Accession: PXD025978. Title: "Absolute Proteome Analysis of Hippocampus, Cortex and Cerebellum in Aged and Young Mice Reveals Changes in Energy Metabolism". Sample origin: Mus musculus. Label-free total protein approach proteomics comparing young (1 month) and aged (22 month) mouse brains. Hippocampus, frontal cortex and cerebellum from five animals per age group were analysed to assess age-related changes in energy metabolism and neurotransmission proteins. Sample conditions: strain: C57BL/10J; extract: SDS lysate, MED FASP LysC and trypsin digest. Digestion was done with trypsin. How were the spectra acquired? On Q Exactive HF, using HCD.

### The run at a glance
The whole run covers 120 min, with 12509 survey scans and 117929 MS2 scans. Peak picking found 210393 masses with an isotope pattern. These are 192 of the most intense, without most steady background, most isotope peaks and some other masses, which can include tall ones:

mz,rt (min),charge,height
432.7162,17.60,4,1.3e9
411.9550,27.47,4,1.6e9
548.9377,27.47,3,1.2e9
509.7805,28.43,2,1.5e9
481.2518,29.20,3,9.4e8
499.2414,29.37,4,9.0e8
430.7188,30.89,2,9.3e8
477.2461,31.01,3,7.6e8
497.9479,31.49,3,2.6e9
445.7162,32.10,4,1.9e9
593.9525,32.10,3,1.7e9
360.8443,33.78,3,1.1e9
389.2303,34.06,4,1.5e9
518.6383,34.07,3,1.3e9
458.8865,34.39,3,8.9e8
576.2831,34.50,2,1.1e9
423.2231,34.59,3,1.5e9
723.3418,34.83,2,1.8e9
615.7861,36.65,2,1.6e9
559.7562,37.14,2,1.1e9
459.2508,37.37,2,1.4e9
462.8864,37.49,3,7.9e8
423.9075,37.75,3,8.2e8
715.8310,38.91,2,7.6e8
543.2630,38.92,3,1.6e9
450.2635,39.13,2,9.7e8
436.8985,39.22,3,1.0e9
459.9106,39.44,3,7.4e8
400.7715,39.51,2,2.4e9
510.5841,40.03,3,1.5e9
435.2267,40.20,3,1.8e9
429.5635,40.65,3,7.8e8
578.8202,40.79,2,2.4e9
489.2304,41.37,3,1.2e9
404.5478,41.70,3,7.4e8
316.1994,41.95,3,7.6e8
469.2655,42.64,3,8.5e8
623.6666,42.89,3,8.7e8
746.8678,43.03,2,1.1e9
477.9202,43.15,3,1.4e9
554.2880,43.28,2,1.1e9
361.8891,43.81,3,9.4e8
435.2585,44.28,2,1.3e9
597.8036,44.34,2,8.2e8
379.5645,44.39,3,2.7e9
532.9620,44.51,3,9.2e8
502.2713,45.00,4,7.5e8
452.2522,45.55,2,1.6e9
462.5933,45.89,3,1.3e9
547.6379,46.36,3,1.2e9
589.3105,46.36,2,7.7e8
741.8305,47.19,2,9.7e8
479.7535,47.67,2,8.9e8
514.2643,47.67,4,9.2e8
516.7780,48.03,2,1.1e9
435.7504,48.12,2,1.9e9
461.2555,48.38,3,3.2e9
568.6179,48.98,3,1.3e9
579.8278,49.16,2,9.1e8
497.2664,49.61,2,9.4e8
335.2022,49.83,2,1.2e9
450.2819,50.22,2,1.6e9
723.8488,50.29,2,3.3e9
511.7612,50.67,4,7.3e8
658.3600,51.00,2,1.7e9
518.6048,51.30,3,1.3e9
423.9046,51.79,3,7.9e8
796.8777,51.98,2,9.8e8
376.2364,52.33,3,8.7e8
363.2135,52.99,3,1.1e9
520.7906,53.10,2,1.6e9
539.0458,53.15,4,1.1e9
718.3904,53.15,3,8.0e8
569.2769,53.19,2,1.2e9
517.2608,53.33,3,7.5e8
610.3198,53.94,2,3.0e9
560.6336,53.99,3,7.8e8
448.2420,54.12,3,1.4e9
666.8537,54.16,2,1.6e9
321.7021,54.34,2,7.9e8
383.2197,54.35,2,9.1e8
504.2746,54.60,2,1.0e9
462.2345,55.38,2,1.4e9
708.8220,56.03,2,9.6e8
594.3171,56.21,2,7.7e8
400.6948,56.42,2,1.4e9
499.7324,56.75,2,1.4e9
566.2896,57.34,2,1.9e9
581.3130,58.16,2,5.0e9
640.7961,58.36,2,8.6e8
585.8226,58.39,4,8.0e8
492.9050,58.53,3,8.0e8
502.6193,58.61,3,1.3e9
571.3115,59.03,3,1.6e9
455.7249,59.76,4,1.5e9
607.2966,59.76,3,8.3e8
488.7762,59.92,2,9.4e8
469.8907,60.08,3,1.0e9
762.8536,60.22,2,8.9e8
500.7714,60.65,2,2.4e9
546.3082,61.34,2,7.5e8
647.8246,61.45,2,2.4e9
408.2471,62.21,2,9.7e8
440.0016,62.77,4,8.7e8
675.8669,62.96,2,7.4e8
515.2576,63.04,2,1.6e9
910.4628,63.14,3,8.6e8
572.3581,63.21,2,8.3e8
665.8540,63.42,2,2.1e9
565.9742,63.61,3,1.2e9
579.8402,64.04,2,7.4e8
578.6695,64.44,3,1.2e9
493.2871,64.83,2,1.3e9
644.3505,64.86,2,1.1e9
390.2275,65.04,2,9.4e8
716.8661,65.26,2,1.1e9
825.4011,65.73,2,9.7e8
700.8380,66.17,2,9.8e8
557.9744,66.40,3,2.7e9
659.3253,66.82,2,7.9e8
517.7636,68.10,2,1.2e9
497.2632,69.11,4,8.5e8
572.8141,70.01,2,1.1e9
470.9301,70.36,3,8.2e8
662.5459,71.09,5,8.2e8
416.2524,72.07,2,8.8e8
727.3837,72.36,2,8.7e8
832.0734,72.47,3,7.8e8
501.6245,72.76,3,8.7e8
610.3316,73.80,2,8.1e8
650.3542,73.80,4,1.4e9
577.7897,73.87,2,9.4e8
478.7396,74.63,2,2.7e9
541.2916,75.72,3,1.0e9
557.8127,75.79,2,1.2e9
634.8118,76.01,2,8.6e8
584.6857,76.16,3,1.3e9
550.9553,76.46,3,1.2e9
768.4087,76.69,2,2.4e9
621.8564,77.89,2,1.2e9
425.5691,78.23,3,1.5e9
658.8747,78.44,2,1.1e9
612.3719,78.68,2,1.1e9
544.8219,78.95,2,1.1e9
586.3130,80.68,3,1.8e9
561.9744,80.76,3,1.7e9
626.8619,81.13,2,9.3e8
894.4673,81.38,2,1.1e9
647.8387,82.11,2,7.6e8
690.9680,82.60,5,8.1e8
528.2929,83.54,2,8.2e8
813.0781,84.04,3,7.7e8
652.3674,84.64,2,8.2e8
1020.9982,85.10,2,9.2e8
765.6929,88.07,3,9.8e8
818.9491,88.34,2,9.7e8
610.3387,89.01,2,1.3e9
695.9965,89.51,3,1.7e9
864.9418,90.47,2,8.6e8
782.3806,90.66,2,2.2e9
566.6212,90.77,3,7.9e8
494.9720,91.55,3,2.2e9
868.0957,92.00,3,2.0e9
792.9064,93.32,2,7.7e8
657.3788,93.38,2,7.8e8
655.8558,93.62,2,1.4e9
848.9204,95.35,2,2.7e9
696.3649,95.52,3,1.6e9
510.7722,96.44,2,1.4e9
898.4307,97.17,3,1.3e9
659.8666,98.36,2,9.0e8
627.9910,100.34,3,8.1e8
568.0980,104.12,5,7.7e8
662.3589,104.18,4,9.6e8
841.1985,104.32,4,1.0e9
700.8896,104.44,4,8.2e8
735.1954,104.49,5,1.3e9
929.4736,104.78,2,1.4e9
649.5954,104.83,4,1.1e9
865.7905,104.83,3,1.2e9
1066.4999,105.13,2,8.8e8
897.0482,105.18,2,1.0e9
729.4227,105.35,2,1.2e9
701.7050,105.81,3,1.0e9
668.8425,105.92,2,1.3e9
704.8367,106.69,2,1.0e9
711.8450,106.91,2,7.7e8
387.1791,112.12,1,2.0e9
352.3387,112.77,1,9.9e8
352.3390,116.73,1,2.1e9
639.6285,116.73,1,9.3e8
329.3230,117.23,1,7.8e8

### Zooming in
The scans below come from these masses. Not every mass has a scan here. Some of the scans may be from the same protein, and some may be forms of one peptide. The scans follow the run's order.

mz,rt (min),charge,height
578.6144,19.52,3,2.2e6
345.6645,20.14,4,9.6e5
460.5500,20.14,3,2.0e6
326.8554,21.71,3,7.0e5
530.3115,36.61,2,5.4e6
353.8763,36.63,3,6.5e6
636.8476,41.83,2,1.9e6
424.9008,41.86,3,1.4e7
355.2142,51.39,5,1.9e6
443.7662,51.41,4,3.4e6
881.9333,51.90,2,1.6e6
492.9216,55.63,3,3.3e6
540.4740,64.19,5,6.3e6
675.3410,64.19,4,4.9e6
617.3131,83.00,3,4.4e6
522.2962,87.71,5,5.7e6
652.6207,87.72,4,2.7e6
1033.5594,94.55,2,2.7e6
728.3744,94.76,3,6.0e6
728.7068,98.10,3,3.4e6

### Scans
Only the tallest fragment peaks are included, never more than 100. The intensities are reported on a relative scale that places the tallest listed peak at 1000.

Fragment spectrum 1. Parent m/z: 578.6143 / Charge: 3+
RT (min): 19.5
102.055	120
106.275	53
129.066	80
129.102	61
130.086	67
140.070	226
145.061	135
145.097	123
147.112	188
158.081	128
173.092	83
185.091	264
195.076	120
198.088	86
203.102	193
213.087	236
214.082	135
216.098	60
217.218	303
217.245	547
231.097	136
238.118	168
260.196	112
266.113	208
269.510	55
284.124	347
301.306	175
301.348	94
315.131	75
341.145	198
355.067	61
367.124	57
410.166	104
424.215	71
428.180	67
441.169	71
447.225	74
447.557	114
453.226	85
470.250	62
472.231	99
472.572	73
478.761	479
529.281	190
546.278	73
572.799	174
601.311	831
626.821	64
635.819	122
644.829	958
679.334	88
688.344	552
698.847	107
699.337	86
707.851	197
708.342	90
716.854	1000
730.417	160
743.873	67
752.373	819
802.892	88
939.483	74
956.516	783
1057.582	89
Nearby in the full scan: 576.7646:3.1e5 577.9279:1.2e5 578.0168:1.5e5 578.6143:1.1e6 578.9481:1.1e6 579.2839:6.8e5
Peptide call: ETAGSSGSTPEGREQLK
Probability correct: 99%
Ion assignments:
716.854 y14++
644.829 y12++
601.311 y11++
752.373 y15++
956.516 y8+
688.344 y13++
478.761 y8++
284.124 b3-H2O+
213.087 b2-H2O+
341.145 b4-H2O+
707.851 y14-H2O++
203.102 a2+
529.281 y9++
147.112 y1+
572.799 y10++
730.417 y6+
231.097 b2+
145.061 internal-GS
145.097 internal-TA-CO
635.819 y12-H2O++
102.055 a1+
260.196 y2+
708.342 y14-NH3++
802.892 y16++
679.334 y13-H2O++
198.088 internal-AGS-H2O
173.092 internal-TA
129.066 internal-AG
939.483 y8-NH3+
428.180 b5-H2O+
130.086 y1-NH3+
470.250 y8-NH3++
129.102 y1-H2O+
216.098 internal-AGS

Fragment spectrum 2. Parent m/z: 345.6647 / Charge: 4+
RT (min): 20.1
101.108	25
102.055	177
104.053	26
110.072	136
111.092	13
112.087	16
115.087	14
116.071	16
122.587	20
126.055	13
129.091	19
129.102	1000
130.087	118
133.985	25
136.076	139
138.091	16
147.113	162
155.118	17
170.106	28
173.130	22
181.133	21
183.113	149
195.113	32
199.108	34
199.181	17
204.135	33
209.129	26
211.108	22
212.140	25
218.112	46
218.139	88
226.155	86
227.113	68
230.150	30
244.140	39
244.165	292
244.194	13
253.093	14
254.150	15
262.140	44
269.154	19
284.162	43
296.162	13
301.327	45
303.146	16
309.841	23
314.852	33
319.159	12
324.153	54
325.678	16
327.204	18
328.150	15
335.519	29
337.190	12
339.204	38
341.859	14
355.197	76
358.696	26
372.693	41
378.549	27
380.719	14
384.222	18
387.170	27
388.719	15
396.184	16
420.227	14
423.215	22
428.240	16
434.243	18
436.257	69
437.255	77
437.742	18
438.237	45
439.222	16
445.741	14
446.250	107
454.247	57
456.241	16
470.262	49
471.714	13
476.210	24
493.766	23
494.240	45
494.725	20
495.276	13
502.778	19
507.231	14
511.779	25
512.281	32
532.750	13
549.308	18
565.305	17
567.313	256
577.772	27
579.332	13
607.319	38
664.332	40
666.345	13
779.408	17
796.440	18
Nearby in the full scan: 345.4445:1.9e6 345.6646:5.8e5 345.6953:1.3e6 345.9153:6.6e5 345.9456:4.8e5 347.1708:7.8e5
Peptide call: SRYSLHENMDK
Probability correct: 99%
Ion assignments:
129.102 y1-H2O+
102.055 Imm-E
147.113 y1+
136.076 Imm-Y
110.072 Imm-H
130.087 y1-NH3+
227.113 b2-NH3+
494.240 b4+
262.140 y2+
372.693 b6++
244.140 b2+
607.319 b5+
387.170 y6++
104.053 Imm-M
101.108 Imm-K
112.087 Imm-R-NH3

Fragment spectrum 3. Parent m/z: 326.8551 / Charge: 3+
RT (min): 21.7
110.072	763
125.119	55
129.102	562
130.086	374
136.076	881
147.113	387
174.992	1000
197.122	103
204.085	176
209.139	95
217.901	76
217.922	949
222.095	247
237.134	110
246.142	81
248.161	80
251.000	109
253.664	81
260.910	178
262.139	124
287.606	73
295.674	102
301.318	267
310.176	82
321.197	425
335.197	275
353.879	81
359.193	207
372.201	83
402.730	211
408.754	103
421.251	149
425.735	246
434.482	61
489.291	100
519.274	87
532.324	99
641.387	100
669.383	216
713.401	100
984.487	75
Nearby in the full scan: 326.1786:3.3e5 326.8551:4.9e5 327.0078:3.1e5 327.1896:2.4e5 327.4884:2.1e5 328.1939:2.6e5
Peptide call: HVRLYYK
Probability correct: 99%
Ion assignments:
136.076 Imm-Y
110.072 Imm-H
129.102 y1-H2O+
147.113 y1+
130.086 y1-NH3+
335.197 b5++
669.383 b5+
421.251 y6++
237.134 b2+
197.122 b3++
641.387 a5+
489.291 b4-NH3+
532.324 internal-VRLY
209.139 a2+
310.176 y2+
253.664 b4++

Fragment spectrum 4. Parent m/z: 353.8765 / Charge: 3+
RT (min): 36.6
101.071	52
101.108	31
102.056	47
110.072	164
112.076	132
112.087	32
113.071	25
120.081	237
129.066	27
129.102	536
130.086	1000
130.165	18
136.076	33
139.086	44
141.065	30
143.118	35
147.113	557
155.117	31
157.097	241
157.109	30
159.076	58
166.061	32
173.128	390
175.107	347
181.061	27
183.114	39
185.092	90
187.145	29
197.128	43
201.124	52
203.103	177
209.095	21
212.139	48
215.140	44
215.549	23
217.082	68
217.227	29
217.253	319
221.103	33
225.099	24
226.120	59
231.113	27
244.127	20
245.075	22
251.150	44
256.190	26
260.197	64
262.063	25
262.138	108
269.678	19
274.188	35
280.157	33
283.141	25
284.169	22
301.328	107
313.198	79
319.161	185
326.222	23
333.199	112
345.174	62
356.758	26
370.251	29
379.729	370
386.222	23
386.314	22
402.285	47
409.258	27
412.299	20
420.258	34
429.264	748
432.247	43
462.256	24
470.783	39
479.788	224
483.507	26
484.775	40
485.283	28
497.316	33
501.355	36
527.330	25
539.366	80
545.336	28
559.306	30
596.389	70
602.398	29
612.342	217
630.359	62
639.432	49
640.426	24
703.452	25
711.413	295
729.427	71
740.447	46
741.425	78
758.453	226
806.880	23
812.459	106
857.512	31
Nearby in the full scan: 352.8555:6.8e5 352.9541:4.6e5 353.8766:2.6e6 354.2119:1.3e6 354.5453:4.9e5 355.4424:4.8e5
Peptide call: TTVGRILGDK
Probability correct: 99%
Ion assignments:
130.086 y1-NH3+
429.264 y8++
147.113 y1+
129.102 y1-H2O+
173.128 internal-TV-CO
379.729 y7++
175.107 a2+
157.097 internal-VG
758.453 y7+
479.788 y9++
319.161 y3+
203.103 b2+
262.138 y2+
185.092 b2-H2O+
313.198 internal-VGR
741.425 y7-NH3+
201.124 internal-TV
740.447 y7-H2O+
432.247 y4+
183.114 internal-TV-H2O
470.783 y9-H2O++
420.258 y8-H2O++
112.087 Imm-R-NH3
101.108 Imm-K
857.512 y8+
244.127 y2-H2O+

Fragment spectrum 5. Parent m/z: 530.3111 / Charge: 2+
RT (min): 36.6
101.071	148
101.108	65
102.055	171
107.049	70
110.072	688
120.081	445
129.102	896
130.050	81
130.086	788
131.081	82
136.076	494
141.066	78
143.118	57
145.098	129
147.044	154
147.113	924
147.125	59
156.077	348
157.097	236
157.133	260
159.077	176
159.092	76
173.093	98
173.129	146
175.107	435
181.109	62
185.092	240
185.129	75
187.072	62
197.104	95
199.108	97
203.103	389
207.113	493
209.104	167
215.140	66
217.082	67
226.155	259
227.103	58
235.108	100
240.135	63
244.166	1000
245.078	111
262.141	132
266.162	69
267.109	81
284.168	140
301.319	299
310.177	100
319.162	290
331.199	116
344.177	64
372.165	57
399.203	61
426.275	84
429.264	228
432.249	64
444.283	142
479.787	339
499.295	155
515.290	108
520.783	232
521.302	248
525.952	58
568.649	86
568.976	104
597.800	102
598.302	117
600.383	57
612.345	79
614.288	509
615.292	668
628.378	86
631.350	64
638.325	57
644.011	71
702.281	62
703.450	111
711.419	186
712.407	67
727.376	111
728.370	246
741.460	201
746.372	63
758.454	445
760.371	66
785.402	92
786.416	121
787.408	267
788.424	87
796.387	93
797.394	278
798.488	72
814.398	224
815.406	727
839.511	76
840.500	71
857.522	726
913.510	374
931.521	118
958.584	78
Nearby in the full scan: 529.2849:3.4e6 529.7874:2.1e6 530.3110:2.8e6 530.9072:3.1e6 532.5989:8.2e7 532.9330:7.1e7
The same neutral mass as scan 4, at another charge and at about the same time. Shared peaks include that scan's y1+, y2+, y3+, y4+, y7+, y8+, y8++ and y9++.
Peptide call: TTVGRILGDK
Probability correct: 99%
Ion assignments:
147.113 y1+
129.102 y1-H2O+
130.086 y1-NH3+
857.522 y8+
758.454 y7+
175.107 a2+
203.103 b2+
913.510 b9+
479.787 y9++
319.162 y3+
521.302 precursor-H2O++
185.092 b2-H2O+
429.264 y8++
741.460 b7+
262.141 y2+
515.290 b5+
628.378 b6+
839.511 y8-H2O+
798.488 b8+
840.500 y8-NH3+
101.108 Imm-K
432.249 y4+
600.383 a6+

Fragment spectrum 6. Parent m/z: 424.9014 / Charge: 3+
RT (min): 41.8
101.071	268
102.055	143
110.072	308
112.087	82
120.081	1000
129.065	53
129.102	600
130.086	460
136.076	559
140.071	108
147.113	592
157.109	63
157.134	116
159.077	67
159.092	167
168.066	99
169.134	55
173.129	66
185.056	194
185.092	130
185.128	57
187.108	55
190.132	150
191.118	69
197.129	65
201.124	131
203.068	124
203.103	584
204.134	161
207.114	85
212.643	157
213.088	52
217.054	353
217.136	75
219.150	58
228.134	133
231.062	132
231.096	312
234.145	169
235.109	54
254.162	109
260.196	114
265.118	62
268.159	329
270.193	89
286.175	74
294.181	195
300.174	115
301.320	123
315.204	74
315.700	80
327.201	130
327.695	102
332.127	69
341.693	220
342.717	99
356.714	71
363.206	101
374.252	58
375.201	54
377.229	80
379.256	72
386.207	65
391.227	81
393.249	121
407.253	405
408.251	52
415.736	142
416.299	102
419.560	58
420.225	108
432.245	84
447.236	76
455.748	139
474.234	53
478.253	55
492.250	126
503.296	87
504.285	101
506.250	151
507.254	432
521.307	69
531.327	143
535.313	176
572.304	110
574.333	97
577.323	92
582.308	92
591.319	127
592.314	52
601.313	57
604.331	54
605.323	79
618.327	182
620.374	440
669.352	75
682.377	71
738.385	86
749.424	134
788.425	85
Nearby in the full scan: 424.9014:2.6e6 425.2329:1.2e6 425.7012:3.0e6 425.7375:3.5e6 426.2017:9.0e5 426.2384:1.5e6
Peptide call: RIHQFVECLK
Probability correct: 99%
Ion assignments:
120.081 Imm-F
129.102 y1-H2O+
147.113 y1+
130.086 y1-NH3+
507.254 b8++
407.253 b3+
268.159 b4++
110.072 Imm-H
101.071 Imm-Q
341.693 b5++
535.313 b4+
102.055 Imm-E
455.748 b7++
591.319 y5+
492.250 y4+
260.196 y2+
363.206 y3+
270.193 b2+
738.385 y6+
112.087 Imm-R-NH3
391.227 b6++
447.236 b7-NH3++
379.256 a3+
682.377 b5+
332.127 internal-VEC
375.201 internal-QFV
474.234 y4-H2O+
Likely interfering peptide: TEVQVFK (2+), giving b2+ 231.096, y2+ 294.181, y3+ 393.249, y4+ 521.307, y5+ 620.374, y6+ 749.424

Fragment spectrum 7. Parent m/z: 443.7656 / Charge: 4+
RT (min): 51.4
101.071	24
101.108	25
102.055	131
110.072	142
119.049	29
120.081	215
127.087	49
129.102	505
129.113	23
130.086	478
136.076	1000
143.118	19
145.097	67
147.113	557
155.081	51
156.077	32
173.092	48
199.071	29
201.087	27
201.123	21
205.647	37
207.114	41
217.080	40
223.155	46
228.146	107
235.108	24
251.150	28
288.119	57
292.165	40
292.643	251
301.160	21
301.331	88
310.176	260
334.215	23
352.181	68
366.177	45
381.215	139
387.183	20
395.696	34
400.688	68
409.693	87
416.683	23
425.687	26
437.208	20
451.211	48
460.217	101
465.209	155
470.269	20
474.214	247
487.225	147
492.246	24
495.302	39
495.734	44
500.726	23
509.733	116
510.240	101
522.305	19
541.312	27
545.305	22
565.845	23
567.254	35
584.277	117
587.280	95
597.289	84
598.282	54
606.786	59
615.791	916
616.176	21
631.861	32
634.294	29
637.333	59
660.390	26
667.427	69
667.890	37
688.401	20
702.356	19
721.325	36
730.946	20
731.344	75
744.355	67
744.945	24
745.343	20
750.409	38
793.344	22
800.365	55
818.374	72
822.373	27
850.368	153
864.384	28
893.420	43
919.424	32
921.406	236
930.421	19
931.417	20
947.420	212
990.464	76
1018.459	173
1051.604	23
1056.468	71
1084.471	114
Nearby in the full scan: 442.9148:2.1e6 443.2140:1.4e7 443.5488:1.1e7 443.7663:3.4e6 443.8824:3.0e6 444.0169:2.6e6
Peptide call: RAPIGFHRVVEILHK
Probability correct: 99%
Ion assignments:
147.113 y1+
129.102 y1-H2O+
130.086 y1-NH3+
120.081 Imm-F
110.072 Imm-H
381.215 b7-H2O++
102.055 Imm-E
228.146 b2+
495.302 b5+
667.890 y11++
631.861 b11++
101.108 Imm-K
744.945 b13++
129.113 a1+
565.845 y9++
688.401 b12++

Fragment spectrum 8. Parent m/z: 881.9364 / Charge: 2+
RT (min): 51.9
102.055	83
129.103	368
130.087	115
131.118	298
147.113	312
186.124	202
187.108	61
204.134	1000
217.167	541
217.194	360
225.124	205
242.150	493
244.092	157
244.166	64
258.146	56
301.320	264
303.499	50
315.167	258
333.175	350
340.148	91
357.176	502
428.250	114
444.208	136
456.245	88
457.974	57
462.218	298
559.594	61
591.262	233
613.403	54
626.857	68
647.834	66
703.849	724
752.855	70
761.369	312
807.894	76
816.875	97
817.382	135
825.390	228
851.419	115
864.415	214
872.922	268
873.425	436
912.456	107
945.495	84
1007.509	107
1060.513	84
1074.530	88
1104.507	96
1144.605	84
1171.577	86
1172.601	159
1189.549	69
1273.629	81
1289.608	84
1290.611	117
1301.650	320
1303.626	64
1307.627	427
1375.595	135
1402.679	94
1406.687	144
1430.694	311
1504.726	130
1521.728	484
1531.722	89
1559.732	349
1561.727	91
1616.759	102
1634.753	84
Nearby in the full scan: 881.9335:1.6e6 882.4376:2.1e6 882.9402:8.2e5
Peptide call: LQDVGNERFLEEEGK
Probability correct: 99%
Ion assignments:
204.134 y2+
703.849 y12++
357.176 b3+
242.150 b2+
1521.728 y13+
873.425 precursor-NH3++
1307.627 y11+
129.103 y1-H2O+
333.175 y3+
1559.732 b13+
1301.650 b11+
761.369 y13++
147.113 y1+
1430.694 b12+
462.218 y4+
872.922 precursor-H2O++
315.167 y3-H2O+
591.262 y5+
825.390 y14++
225.124 b2-NH3+
186.124 y2-H2O+
1172.601 b10+
244.092 internal-QD
1406.687 y12+
444.208 y4-H2O+
817.382 y14-NH3++ iso1
1290.611 y11-NH3+
851.419 y7+
130.087 y1-NH3+
428.250 a4+
912.456 b8+
1007.509 y8+
1616.759 b14+
816.875 y14-NH3++
340.148 b3-NH3+
456.245 b4+
1289.608 y11-H2O+
1144.605 a10+
102.055 Imm-E
752.855 y13-NH3++
187.108 y2-NH3+

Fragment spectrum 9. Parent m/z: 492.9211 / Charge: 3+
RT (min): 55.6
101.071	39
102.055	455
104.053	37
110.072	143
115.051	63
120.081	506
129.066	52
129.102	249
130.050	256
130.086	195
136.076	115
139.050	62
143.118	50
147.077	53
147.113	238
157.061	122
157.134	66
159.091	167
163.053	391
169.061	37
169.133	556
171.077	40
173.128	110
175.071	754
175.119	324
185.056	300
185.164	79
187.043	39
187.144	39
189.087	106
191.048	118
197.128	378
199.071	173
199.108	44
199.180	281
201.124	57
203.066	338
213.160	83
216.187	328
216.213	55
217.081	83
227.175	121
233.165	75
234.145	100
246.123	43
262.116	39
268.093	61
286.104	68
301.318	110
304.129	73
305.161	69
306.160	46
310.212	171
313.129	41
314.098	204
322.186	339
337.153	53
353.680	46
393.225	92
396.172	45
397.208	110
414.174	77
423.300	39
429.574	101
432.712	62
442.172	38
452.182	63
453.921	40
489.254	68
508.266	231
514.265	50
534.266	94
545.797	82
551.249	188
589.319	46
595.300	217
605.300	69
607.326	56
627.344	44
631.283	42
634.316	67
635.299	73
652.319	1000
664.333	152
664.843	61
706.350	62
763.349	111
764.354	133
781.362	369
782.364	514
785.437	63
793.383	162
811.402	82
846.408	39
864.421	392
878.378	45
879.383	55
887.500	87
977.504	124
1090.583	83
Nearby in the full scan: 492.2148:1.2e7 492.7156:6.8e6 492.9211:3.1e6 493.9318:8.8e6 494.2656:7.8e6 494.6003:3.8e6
Peptide call: SCPVLIASTAHYSK
Probability correct: 99%
Ion assignments:
864.421 y8+
163.053 a2+
129.102 y1-H2O+
147.113 y1+
130.086 y1-NH3+
793.383 y7+
110.072 Imm-H
977.504 y9+
191.048 b2+
136.076 Imm-Y
397.208 y3+
429.574 y12+++
234.145 y2+
534.266 y4+
1090.583 y10+
545.797 y10++
605.300 y5+
489.254 y9++
432.712 y8++
706.350 y6+
353.680 y6++
199.108 y3++
846.408 y8-H2O+
Likely interfering peptide: DSEGSWFR (2+), giving y1+ 175.119, b2+ 203.066, y2+ 322.186, y3+ 508.266, y4+ 595.300, y5+ 652.319, y6+ 781.362

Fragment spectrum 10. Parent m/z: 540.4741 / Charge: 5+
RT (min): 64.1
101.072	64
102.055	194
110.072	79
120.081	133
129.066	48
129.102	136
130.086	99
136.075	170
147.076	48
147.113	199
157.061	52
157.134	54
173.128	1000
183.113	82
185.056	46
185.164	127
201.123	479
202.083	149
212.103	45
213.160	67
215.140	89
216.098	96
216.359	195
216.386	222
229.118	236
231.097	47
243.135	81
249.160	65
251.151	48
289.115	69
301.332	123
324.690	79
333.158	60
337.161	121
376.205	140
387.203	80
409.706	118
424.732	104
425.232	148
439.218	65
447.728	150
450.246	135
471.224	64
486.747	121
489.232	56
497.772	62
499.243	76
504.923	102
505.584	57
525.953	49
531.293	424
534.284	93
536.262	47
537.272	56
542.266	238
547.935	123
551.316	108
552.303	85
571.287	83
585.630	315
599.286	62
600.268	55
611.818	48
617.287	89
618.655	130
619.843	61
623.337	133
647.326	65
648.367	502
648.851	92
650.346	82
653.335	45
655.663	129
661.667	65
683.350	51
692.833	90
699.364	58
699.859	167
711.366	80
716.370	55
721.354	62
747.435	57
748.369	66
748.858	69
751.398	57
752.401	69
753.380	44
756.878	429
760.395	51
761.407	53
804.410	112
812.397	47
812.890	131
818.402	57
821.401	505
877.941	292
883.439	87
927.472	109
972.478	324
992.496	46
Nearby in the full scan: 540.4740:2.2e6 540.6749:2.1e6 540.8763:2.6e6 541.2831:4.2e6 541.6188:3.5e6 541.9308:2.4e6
Peptide call: SISNSQVEVLENCGHSVVMERPRK
Probability correct: 99%
Ion assignments:
173.128 a2+
821.401 y14++
201.123 b2+
756.878 y13++
585.630 y15+++
877.941 y15++
229.118 internal-VE
147.113 y1+
102.055 Imm-E
699.859 y12++
202.083 internal-SN
129.102 y1-H2O+
812.890 y14-NH3++
618.655 y16+++
185.164 internal-VL-CO
547.935 y14+++
804.410 y21+++
927.472 y16++
551.316 y9++
504.923 y13+++
130.086 y1-NH3+
216.098 internal-SQ
617.287 b6+
215.140 internal-LE-CO
183.113 b2-H2O+
243.135 internal-LE
110.072 Imm-H
289.115 internal-SNS
213.160 internal-VL
748.369 y13-NH3++
661.667 y17+++
471.224 b5-H2O+
101.072 Imm-Q
599.286 b6-H2O+
619.843 y10++
489.232 b5+
600.268 b6-NH3+
812.397 y14-H2O++

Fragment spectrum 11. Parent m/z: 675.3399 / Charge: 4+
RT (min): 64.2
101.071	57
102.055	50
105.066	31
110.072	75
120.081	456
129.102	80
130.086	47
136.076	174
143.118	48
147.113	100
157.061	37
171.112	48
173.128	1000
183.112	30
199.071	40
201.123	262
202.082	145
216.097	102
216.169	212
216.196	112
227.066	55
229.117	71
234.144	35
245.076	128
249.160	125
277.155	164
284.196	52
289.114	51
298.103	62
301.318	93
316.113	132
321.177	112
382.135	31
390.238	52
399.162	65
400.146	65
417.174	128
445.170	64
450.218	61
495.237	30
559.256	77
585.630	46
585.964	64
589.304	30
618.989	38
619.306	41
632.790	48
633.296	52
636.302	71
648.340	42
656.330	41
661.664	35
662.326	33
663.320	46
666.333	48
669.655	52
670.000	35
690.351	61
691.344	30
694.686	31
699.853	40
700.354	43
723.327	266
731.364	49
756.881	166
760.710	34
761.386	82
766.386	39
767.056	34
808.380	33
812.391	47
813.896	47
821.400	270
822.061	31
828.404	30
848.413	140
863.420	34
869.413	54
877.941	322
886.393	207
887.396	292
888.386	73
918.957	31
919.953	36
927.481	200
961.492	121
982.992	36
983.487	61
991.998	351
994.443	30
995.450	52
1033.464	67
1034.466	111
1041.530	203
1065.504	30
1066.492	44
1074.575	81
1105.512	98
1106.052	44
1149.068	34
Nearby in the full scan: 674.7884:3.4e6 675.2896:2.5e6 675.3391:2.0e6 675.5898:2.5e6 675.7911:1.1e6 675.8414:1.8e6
Same neutral mass as scan 10, at another charge and at about the same time. Shared peaks include scan 10's y1+, y12++, y13++, y14++, y15++, y15+++, y16++ and y17+++.
Peptide call: SISNSQVEVLENCGHSVVMERPRK
Probability correct: 90%
Ion assignments:
173.128 a2+
991.998 y17++
877.941 y15++
821.400 y14++
201.123 b2+
1041.530 y18++
927.481 y16++
756.881 y13++
417.174 internal-SNSQ
147.113 y1+
129.102 y1-H2O+
110.072 Imm-H
585.964 y15+++ iso1
983.487 y17-NH3++
101.071 Imm-Q
289.114 internal-SNS
102.055 Imm-E
812.391 y14-H2O++
130.086 y1-NH3+
585.630 y15+++
700.354 y12++ iso1
699.853 y12++
766.386 y20+++
982.992 y17-H2O++
661.664 y17+++
1149.068 y20++
694.686 y18+++
918.957 y16-NH3++
183.112 b2-H2O+
691.344 y12-NH3++
Likely interfering peptide: EDAFYSWESSK (2+), giving y2+ 234.144, b2+ 245.076, b3+ 316.113, y3+ 321.177, y4+ 450.218, y6+ 723.327, y7+ 886.393, y8+ 1033.464

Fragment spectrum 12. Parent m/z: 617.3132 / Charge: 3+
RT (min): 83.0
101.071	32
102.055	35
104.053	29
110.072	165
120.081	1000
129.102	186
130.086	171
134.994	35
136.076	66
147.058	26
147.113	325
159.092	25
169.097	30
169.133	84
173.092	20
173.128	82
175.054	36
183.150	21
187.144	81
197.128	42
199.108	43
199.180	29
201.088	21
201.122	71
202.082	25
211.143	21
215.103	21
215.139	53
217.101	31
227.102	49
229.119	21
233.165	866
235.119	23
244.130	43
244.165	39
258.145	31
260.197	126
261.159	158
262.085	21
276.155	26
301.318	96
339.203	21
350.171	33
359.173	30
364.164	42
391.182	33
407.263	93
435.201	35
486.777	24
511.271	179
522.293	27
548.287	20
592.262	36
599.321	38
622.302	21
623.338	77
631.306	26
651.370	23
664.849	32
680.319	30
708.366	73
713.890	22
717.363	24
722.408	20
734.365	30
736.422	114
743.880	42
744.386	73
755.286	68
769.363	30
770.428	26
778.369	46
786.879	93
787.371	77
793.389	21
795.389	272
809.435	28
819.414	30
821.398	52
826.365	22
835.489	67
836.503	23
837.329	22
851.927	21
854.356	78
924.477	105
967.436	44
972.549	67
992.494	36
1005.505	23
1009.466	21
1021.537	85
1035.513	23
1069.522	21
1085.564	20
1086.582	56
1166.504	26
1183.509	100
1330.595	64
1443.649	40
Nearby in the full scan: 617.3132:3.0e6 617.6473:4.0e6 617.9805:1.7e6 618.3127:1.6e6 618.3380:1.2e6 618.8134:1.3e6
Peptide call: FICASNQNHVLTDFIK
Probability correct: 99%
Ion assignments:
120.081 Imm-F
233.165 a2+
147.113 y1+
795.389 y14++
129.102 y1-H2O+
130.086 y1-NH3+
110.072 Imm-H
261.159 b2+
260.197 y2+
736.422 y6+
407.263 y3+
187.144 internal-LT-CO
623.338 y5+
744.386 y13++ iso1
708.366 y12++
835.489 y7+
972.549 y8+
1086.582 y9+
215.139 internal-LT
364.164 b3+
743.880 y13++
197.128 internal-LT-H2O
1443.649 b13+
599.321 y10-NH3++
175.054 internal-CA
435.201 b4+
664.849 y11++
101.071 Imm-Q
217.101 internal-IC
522.293 y4+
147.058 internal-CA-CO
202.082 internal-SN
486.777 y8++
851.927 y15++
262.085 internal-CAS

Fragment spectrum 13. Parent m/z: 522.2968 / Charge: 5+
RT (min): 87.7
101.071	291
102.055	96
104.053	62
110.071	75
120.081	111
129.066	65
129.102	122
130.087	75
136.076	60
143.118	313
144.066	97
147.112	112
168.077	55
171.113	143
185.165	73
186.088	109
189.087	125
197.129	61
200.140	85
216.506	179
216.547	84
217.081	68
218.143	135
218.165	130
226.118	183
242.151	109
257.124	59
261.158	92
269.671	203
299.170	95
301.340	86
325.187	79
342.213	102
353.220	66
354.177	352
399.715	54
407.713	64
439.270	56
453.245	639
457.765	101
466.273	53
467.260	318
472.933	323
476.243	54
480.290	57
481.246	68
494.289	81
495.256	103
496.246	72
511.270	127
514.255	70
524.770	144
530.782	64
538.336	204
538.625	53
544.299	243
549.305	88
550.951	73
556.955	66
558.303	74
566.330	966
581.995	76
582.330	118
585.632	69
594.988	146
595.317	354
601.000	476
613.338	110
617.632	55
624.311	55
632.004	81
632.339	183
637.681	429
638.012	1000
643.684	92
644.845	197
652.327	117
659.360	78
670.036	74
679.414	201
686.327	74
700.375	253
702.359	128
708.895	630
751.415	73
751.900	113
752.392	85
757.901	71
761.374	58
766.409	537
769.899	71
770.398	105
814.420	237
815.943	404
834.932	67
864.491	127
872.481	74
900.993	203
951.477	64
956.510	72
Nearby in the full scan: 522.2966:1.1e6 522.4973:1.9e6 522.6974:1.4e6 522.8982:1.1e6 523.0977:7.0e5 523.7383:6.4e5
Peptide call: VPQQILQGLVDVRIPHNSFYRK
Probability correct: 99%
Ion assignments:
566.330 b5+
453.245 b4+
708.895 y11++
766.409 y12++
601.000 y15+++
815.943 y13++
354.177 internal-PQQ
472.933 y11+++
467.260 internal-PQQI
143.118 internal-GL-CO
101.071 Imm-Q
700.375 y5+
544.299 y13+++
814.420 y6+
538.336 a5+
900.993 y15++
679.414 b6+
226.118 internal-PQ
524.770 y8++
171.113 internal-GL
864.491 b8+
511.270 y12+++
129.102 y1-H2O+
582.330 y14+++ iso1
147.112 y1+
120.081 Imm-F
613.338 y4+
242.151 internal-QI
186.088 internal-QG
299.170 internal-LQG
643.684 y16+++
549.305 b5-NH3+
325.187 b3+
659.360 y10++
581.995 y14+++
110.071 Imm-H
130.087 y1-NH3+
872.481 y14++
956.510 y16-NH3++
757.901 y12-NH3++
951.477 y7+
407.713 y6++
197.129 b2+
136.076 Imm-Y
257.124 internal-QQ
476.243 y7++
466.273 y3+

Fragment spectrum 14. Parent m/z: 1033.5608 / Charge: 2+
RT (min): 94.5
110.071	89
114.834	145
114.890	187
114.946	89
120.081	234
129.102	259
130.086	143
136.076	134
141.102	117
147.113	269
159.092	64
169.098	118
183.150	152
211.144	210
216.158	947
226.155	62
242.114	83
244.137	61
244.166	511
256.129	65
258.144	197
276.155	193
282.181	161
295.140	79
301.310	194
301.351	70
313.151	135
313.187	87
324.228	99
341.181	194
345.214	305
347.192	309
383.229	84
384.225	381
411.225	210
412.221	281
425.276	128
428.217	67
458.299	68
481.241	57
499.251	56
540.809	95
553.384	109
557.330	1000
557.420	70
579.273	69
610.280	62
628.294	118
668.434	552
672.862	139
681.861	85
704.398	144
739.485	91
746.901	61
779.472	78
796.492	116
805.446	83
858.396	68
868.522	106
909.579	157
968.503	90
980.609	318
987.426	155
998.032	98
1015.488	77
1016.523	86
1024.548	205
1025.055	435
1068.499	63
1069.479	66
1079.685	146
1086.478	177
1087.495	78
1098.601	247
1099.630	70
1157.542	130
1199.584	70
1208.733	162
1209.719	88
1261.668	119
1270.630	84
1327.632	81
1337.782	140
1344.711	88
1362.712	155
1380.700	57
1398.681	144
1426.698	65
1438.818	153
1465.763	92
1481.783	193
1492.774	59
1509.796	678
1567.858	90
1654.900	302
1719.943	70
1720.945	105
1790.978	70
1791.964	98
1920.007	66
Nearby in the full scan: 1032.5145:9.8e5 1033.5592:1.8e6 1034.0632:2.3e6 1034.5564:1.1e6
Peptide call: APSGVSETEEVALQPLLTPK
Probability correct: 90%
Ion assignments:
668.434 y6+
244.166 y2+
1025.055 precursor-NH3++
384.225 a5+
980.609 y9+
345.214 y3+
1654.900 y15+
412.221 b5+
147.113 y1+
129.102 y1-H2O+
1024.548 precursor-H2O++
341.181 internal-PSGV
1208.733 y11+
909.579 y8+
987.426 b10+
1438.818 y13+
1079.685 y10+
1398.681 b14+
130.086 y1-NH3+
1337.782 y12+
313.151 b4+
1157.542 b12+
425.276 internal-PLLT
169.098 b2+
628.294 b7+
141.102 a2+
796.492 y7+
324.228 internal-PLL
998.032 y19++
1567.858 y14+
313.187 internal-ALQ
1270.630 b13+
242.114 internal-PSG
295.140 b4-H2O+
779.472 y7-NH3+
858.396 b9+
458.299 y4+
428.217 internal-PSGVS
1920.007 b19+
256.129 b3+
1068.499 b11-H2O+
226.155 y2-H2O+
610.280 b7-H2O+
481.241 b6-H2O+
499.251 b6+

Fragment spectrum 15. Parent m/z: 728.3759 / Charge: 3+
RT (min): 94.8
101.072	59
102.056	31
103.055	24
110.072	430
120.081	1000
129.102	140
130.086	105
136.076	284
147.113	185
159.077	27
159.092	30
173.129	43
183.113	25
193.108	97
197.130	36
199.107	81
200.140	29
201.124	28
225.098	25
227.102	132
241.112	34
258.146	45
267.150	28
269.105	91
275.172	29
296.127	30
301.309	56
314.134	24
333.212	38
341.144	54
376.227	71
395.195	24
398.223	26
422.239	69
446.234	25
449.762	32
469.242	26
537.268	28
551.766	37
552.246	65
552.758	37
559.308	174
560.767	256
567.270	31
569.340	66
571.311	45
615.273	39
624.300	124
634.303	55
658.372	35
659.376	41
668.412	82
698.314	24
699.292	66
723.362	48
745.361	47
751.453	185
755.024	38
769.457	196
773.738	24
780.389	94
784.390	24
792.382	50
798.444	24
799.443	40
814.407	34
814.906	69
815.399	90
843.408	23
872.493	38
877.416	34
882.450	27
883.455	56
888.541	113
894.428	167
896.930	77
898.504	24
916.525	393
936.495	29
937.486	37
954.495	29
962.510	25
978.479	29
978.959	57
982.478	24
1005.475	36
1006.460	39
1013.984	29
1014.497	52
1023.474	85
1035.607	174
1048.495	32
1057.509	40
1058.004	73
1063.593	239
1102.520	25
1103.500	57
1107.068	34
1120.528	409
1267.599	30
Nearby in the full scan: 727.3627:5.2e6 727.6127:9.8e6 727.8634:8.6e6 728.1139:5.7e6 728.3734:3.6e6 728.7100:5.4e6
Peptide call: ERIAVVTFFPENGVSDFQK
Probability correct: 99%
Ion assignments:
120.081 Imm-F
1120.528 y10+
916.525 b8+
560.767 y10++
1063.593 b9+
769.457 b7+
147.113 y1+
751.453 b7-H2O+
894.428 y8+
129.102 y1-H2O+
227.102 internal-PE
624.300 y5+
130.086 y1-NH3+
780.389 y7+
1023.474 y9+
668.412 b6+
199.107 internal-PE-CO
376.227 b7-H2O++
422.239 y3+
569.340 b5+
101.072 Imm-Q
1103.500 y10-NH3+
634.303 y11++
341.144 internal-PEN
723.362 y6+
258.146 y2-NH3+
173.129 internal-VT-CO
551.766 y10-H2O++
449.762 b8-H2O++
102.056 a1+
1267.599 y11+
275.172 y2+
201.124 internal-VT
537.268 y4+
1102.520 y10-H2O+
183.113 internal-VT-H2O

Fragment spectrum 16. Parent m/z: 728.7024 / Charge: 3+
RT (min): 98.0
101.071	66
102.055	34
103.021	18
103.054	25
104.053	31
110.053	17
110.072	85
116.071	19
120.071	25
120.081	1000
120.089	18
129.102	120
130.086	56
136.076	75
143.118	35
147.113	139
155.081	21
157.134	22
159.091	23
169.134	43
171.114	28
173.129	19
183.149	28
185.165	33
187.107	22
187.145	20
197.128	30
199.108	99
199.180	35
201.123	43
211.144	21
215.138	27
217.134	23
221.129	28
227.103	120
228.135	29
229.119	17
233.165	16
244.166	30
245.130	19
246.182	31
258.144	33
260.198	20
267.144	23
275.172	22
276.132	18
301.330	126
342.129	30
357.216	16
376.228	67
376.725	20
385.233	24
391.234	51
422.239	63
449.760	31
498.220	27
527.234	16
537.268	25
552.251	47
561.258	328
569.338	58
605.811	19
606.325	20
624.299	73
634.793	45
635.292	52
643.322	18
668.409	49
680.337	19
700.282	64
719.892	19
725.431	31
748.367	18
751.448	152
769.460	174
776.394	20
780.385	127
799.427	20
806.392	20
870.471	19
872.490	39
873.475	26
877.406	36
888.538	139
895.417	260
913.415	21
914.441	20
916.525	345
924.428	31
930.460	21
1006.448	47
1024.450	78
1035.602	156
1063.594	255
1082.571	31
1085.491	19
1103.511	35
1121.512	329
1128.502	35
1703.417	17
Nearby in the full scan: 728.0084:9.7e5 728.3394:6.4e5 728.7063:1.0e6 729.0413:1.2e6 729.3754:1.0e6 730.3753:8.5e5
Relative to scan 15, this peptide measures about 0.98 Da heavier. Shared peaks include scan 15's b8+, b9+, y1+, y2+, y3+, y4+, y5+ and y7+. Moved by the same mass, divided by the ion's charge: that scan's y8+ to 895.417, y9+ to 1024.450, y10+ to 1121.512, y10++ to 561.258, y11++ to 634.793.
Peptide call: ERIAVVTFFPEN(+0.98)GVSDFQK
Probability correct: 99%
Ion assignments:
120.081 Imm-F
916.525 b8+
1121.512 y10+
561.258 y10++
895.417 y8+
1063.594 b9+
769.460 b7+
1035.602 a9+
751.448 b7-H2O+
147.113 y1+
780.385 y7+
129.102 y1-H2O+
227.103 internal-PE
199.108 internal-PE-CO
1024.450 y9+
624.299 y5+
376.228 b7-H2O++
101.071 Imm-Q
422.239 y3+
569.338 b5+
130.086 y1-NH3+
635.292 y11++ iso1
668.409 b6+
552.251 y10-H2O++
1006.448 y9-H2O+
634.793 y11++
201.123 internal-VT
877.406 y8-H2O+
143.118 internal-AV-CO
102.055 a1+
258.144 y2-NH3+
449.760 b8-H2O++
342.129 internal-PEN(+0.98)
171.114 internal-AV
498.220 internal-PEN(+0.98)GV
537.268 y4+
385.233 b7++
217.134 internal-FP-CO
275.172 y2+
187.107 internal-VS
173.129 internal-VT-CO
245.130 internal-FP
276.132 internal-FQ

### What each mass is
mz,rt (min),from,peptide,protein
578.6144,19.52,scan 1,ETAGSSGSTPEGREQLK,Vipas39
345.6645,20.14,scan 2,SRYSLHENMDK,Abhd6
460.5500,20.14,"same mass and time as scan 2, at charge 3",SRYSLHENMDK,Abhd6
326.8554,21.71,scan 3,HVRLYYK,Thnsl1
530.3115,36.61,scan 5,TTVGRILGDK,Thnsl1
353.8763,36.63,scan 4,TTVGRILGDK,Thnsl1
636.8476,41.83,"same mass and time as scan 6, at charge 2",RIHQFVECLK,Abhd6
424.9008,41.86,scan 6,RIHQFVECLK,Abhd6
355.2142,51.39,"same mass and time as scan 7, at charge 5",RAPIGFHRVVEILHK,Vipas39
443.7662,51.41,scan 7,RAPIGFHRVVEILHK,Vipas39
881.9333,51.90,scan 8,LQDVGNERFLEEEGK,Thnsl1
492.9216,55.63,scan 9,SCPVLIASTAHYSK,Thnsl1
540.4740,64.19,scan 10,SISNSQVEVLENCGHSVVMERPRK,Abhd6
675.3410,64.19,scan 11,SISNSQVEVLENCGHSVVMERPRK,Abhd6
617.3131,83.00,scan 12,FICASNQNHVLTDFIK,Thnsl1
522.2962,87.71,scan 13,VPQQILQGLVDVRIPHNSFYRK,Abhd6
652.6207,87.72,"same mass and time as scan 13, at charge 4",VPQQILQGLVDVRIPHNSFYRK,Abhd6
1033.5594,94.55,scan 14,APSGVSETEEVALQPLLTPK,Zdhhc5
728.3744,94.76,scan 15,ERIAVVTFFPENGVSDFQK,Thnsl1
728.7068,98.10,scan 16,ERIAVVTFFPEN(+0.98)GVSDFQK,Thnsl1

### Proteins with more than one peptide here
- Scans 1 and 7: 2 peptides of Spermatogenesis-defective protein 39 homolog (Vipas39, Q8BGQ1). These scans cover residues 73-89 and 400-414 of its 491 residues.
- Scans 2, 6, 10, 11 and 13: 4 peptides of Monoacylglycerol lipase ABHD6 (Abhd6, Q8R2Y0). These scans cover residues 127-136, 224-245, 255-265 and 292-315 of its 336 residues.
- Scans 3, 4, 5, 8, 9, 12, 15 and 16: 6 peptides of Threonine synthase-like 1 (Thnsl1, Q8BH55). These scans cover residues 69-78, 103-117, 188-194, 399-417, 530-545 and 657-670 of its 747 residues.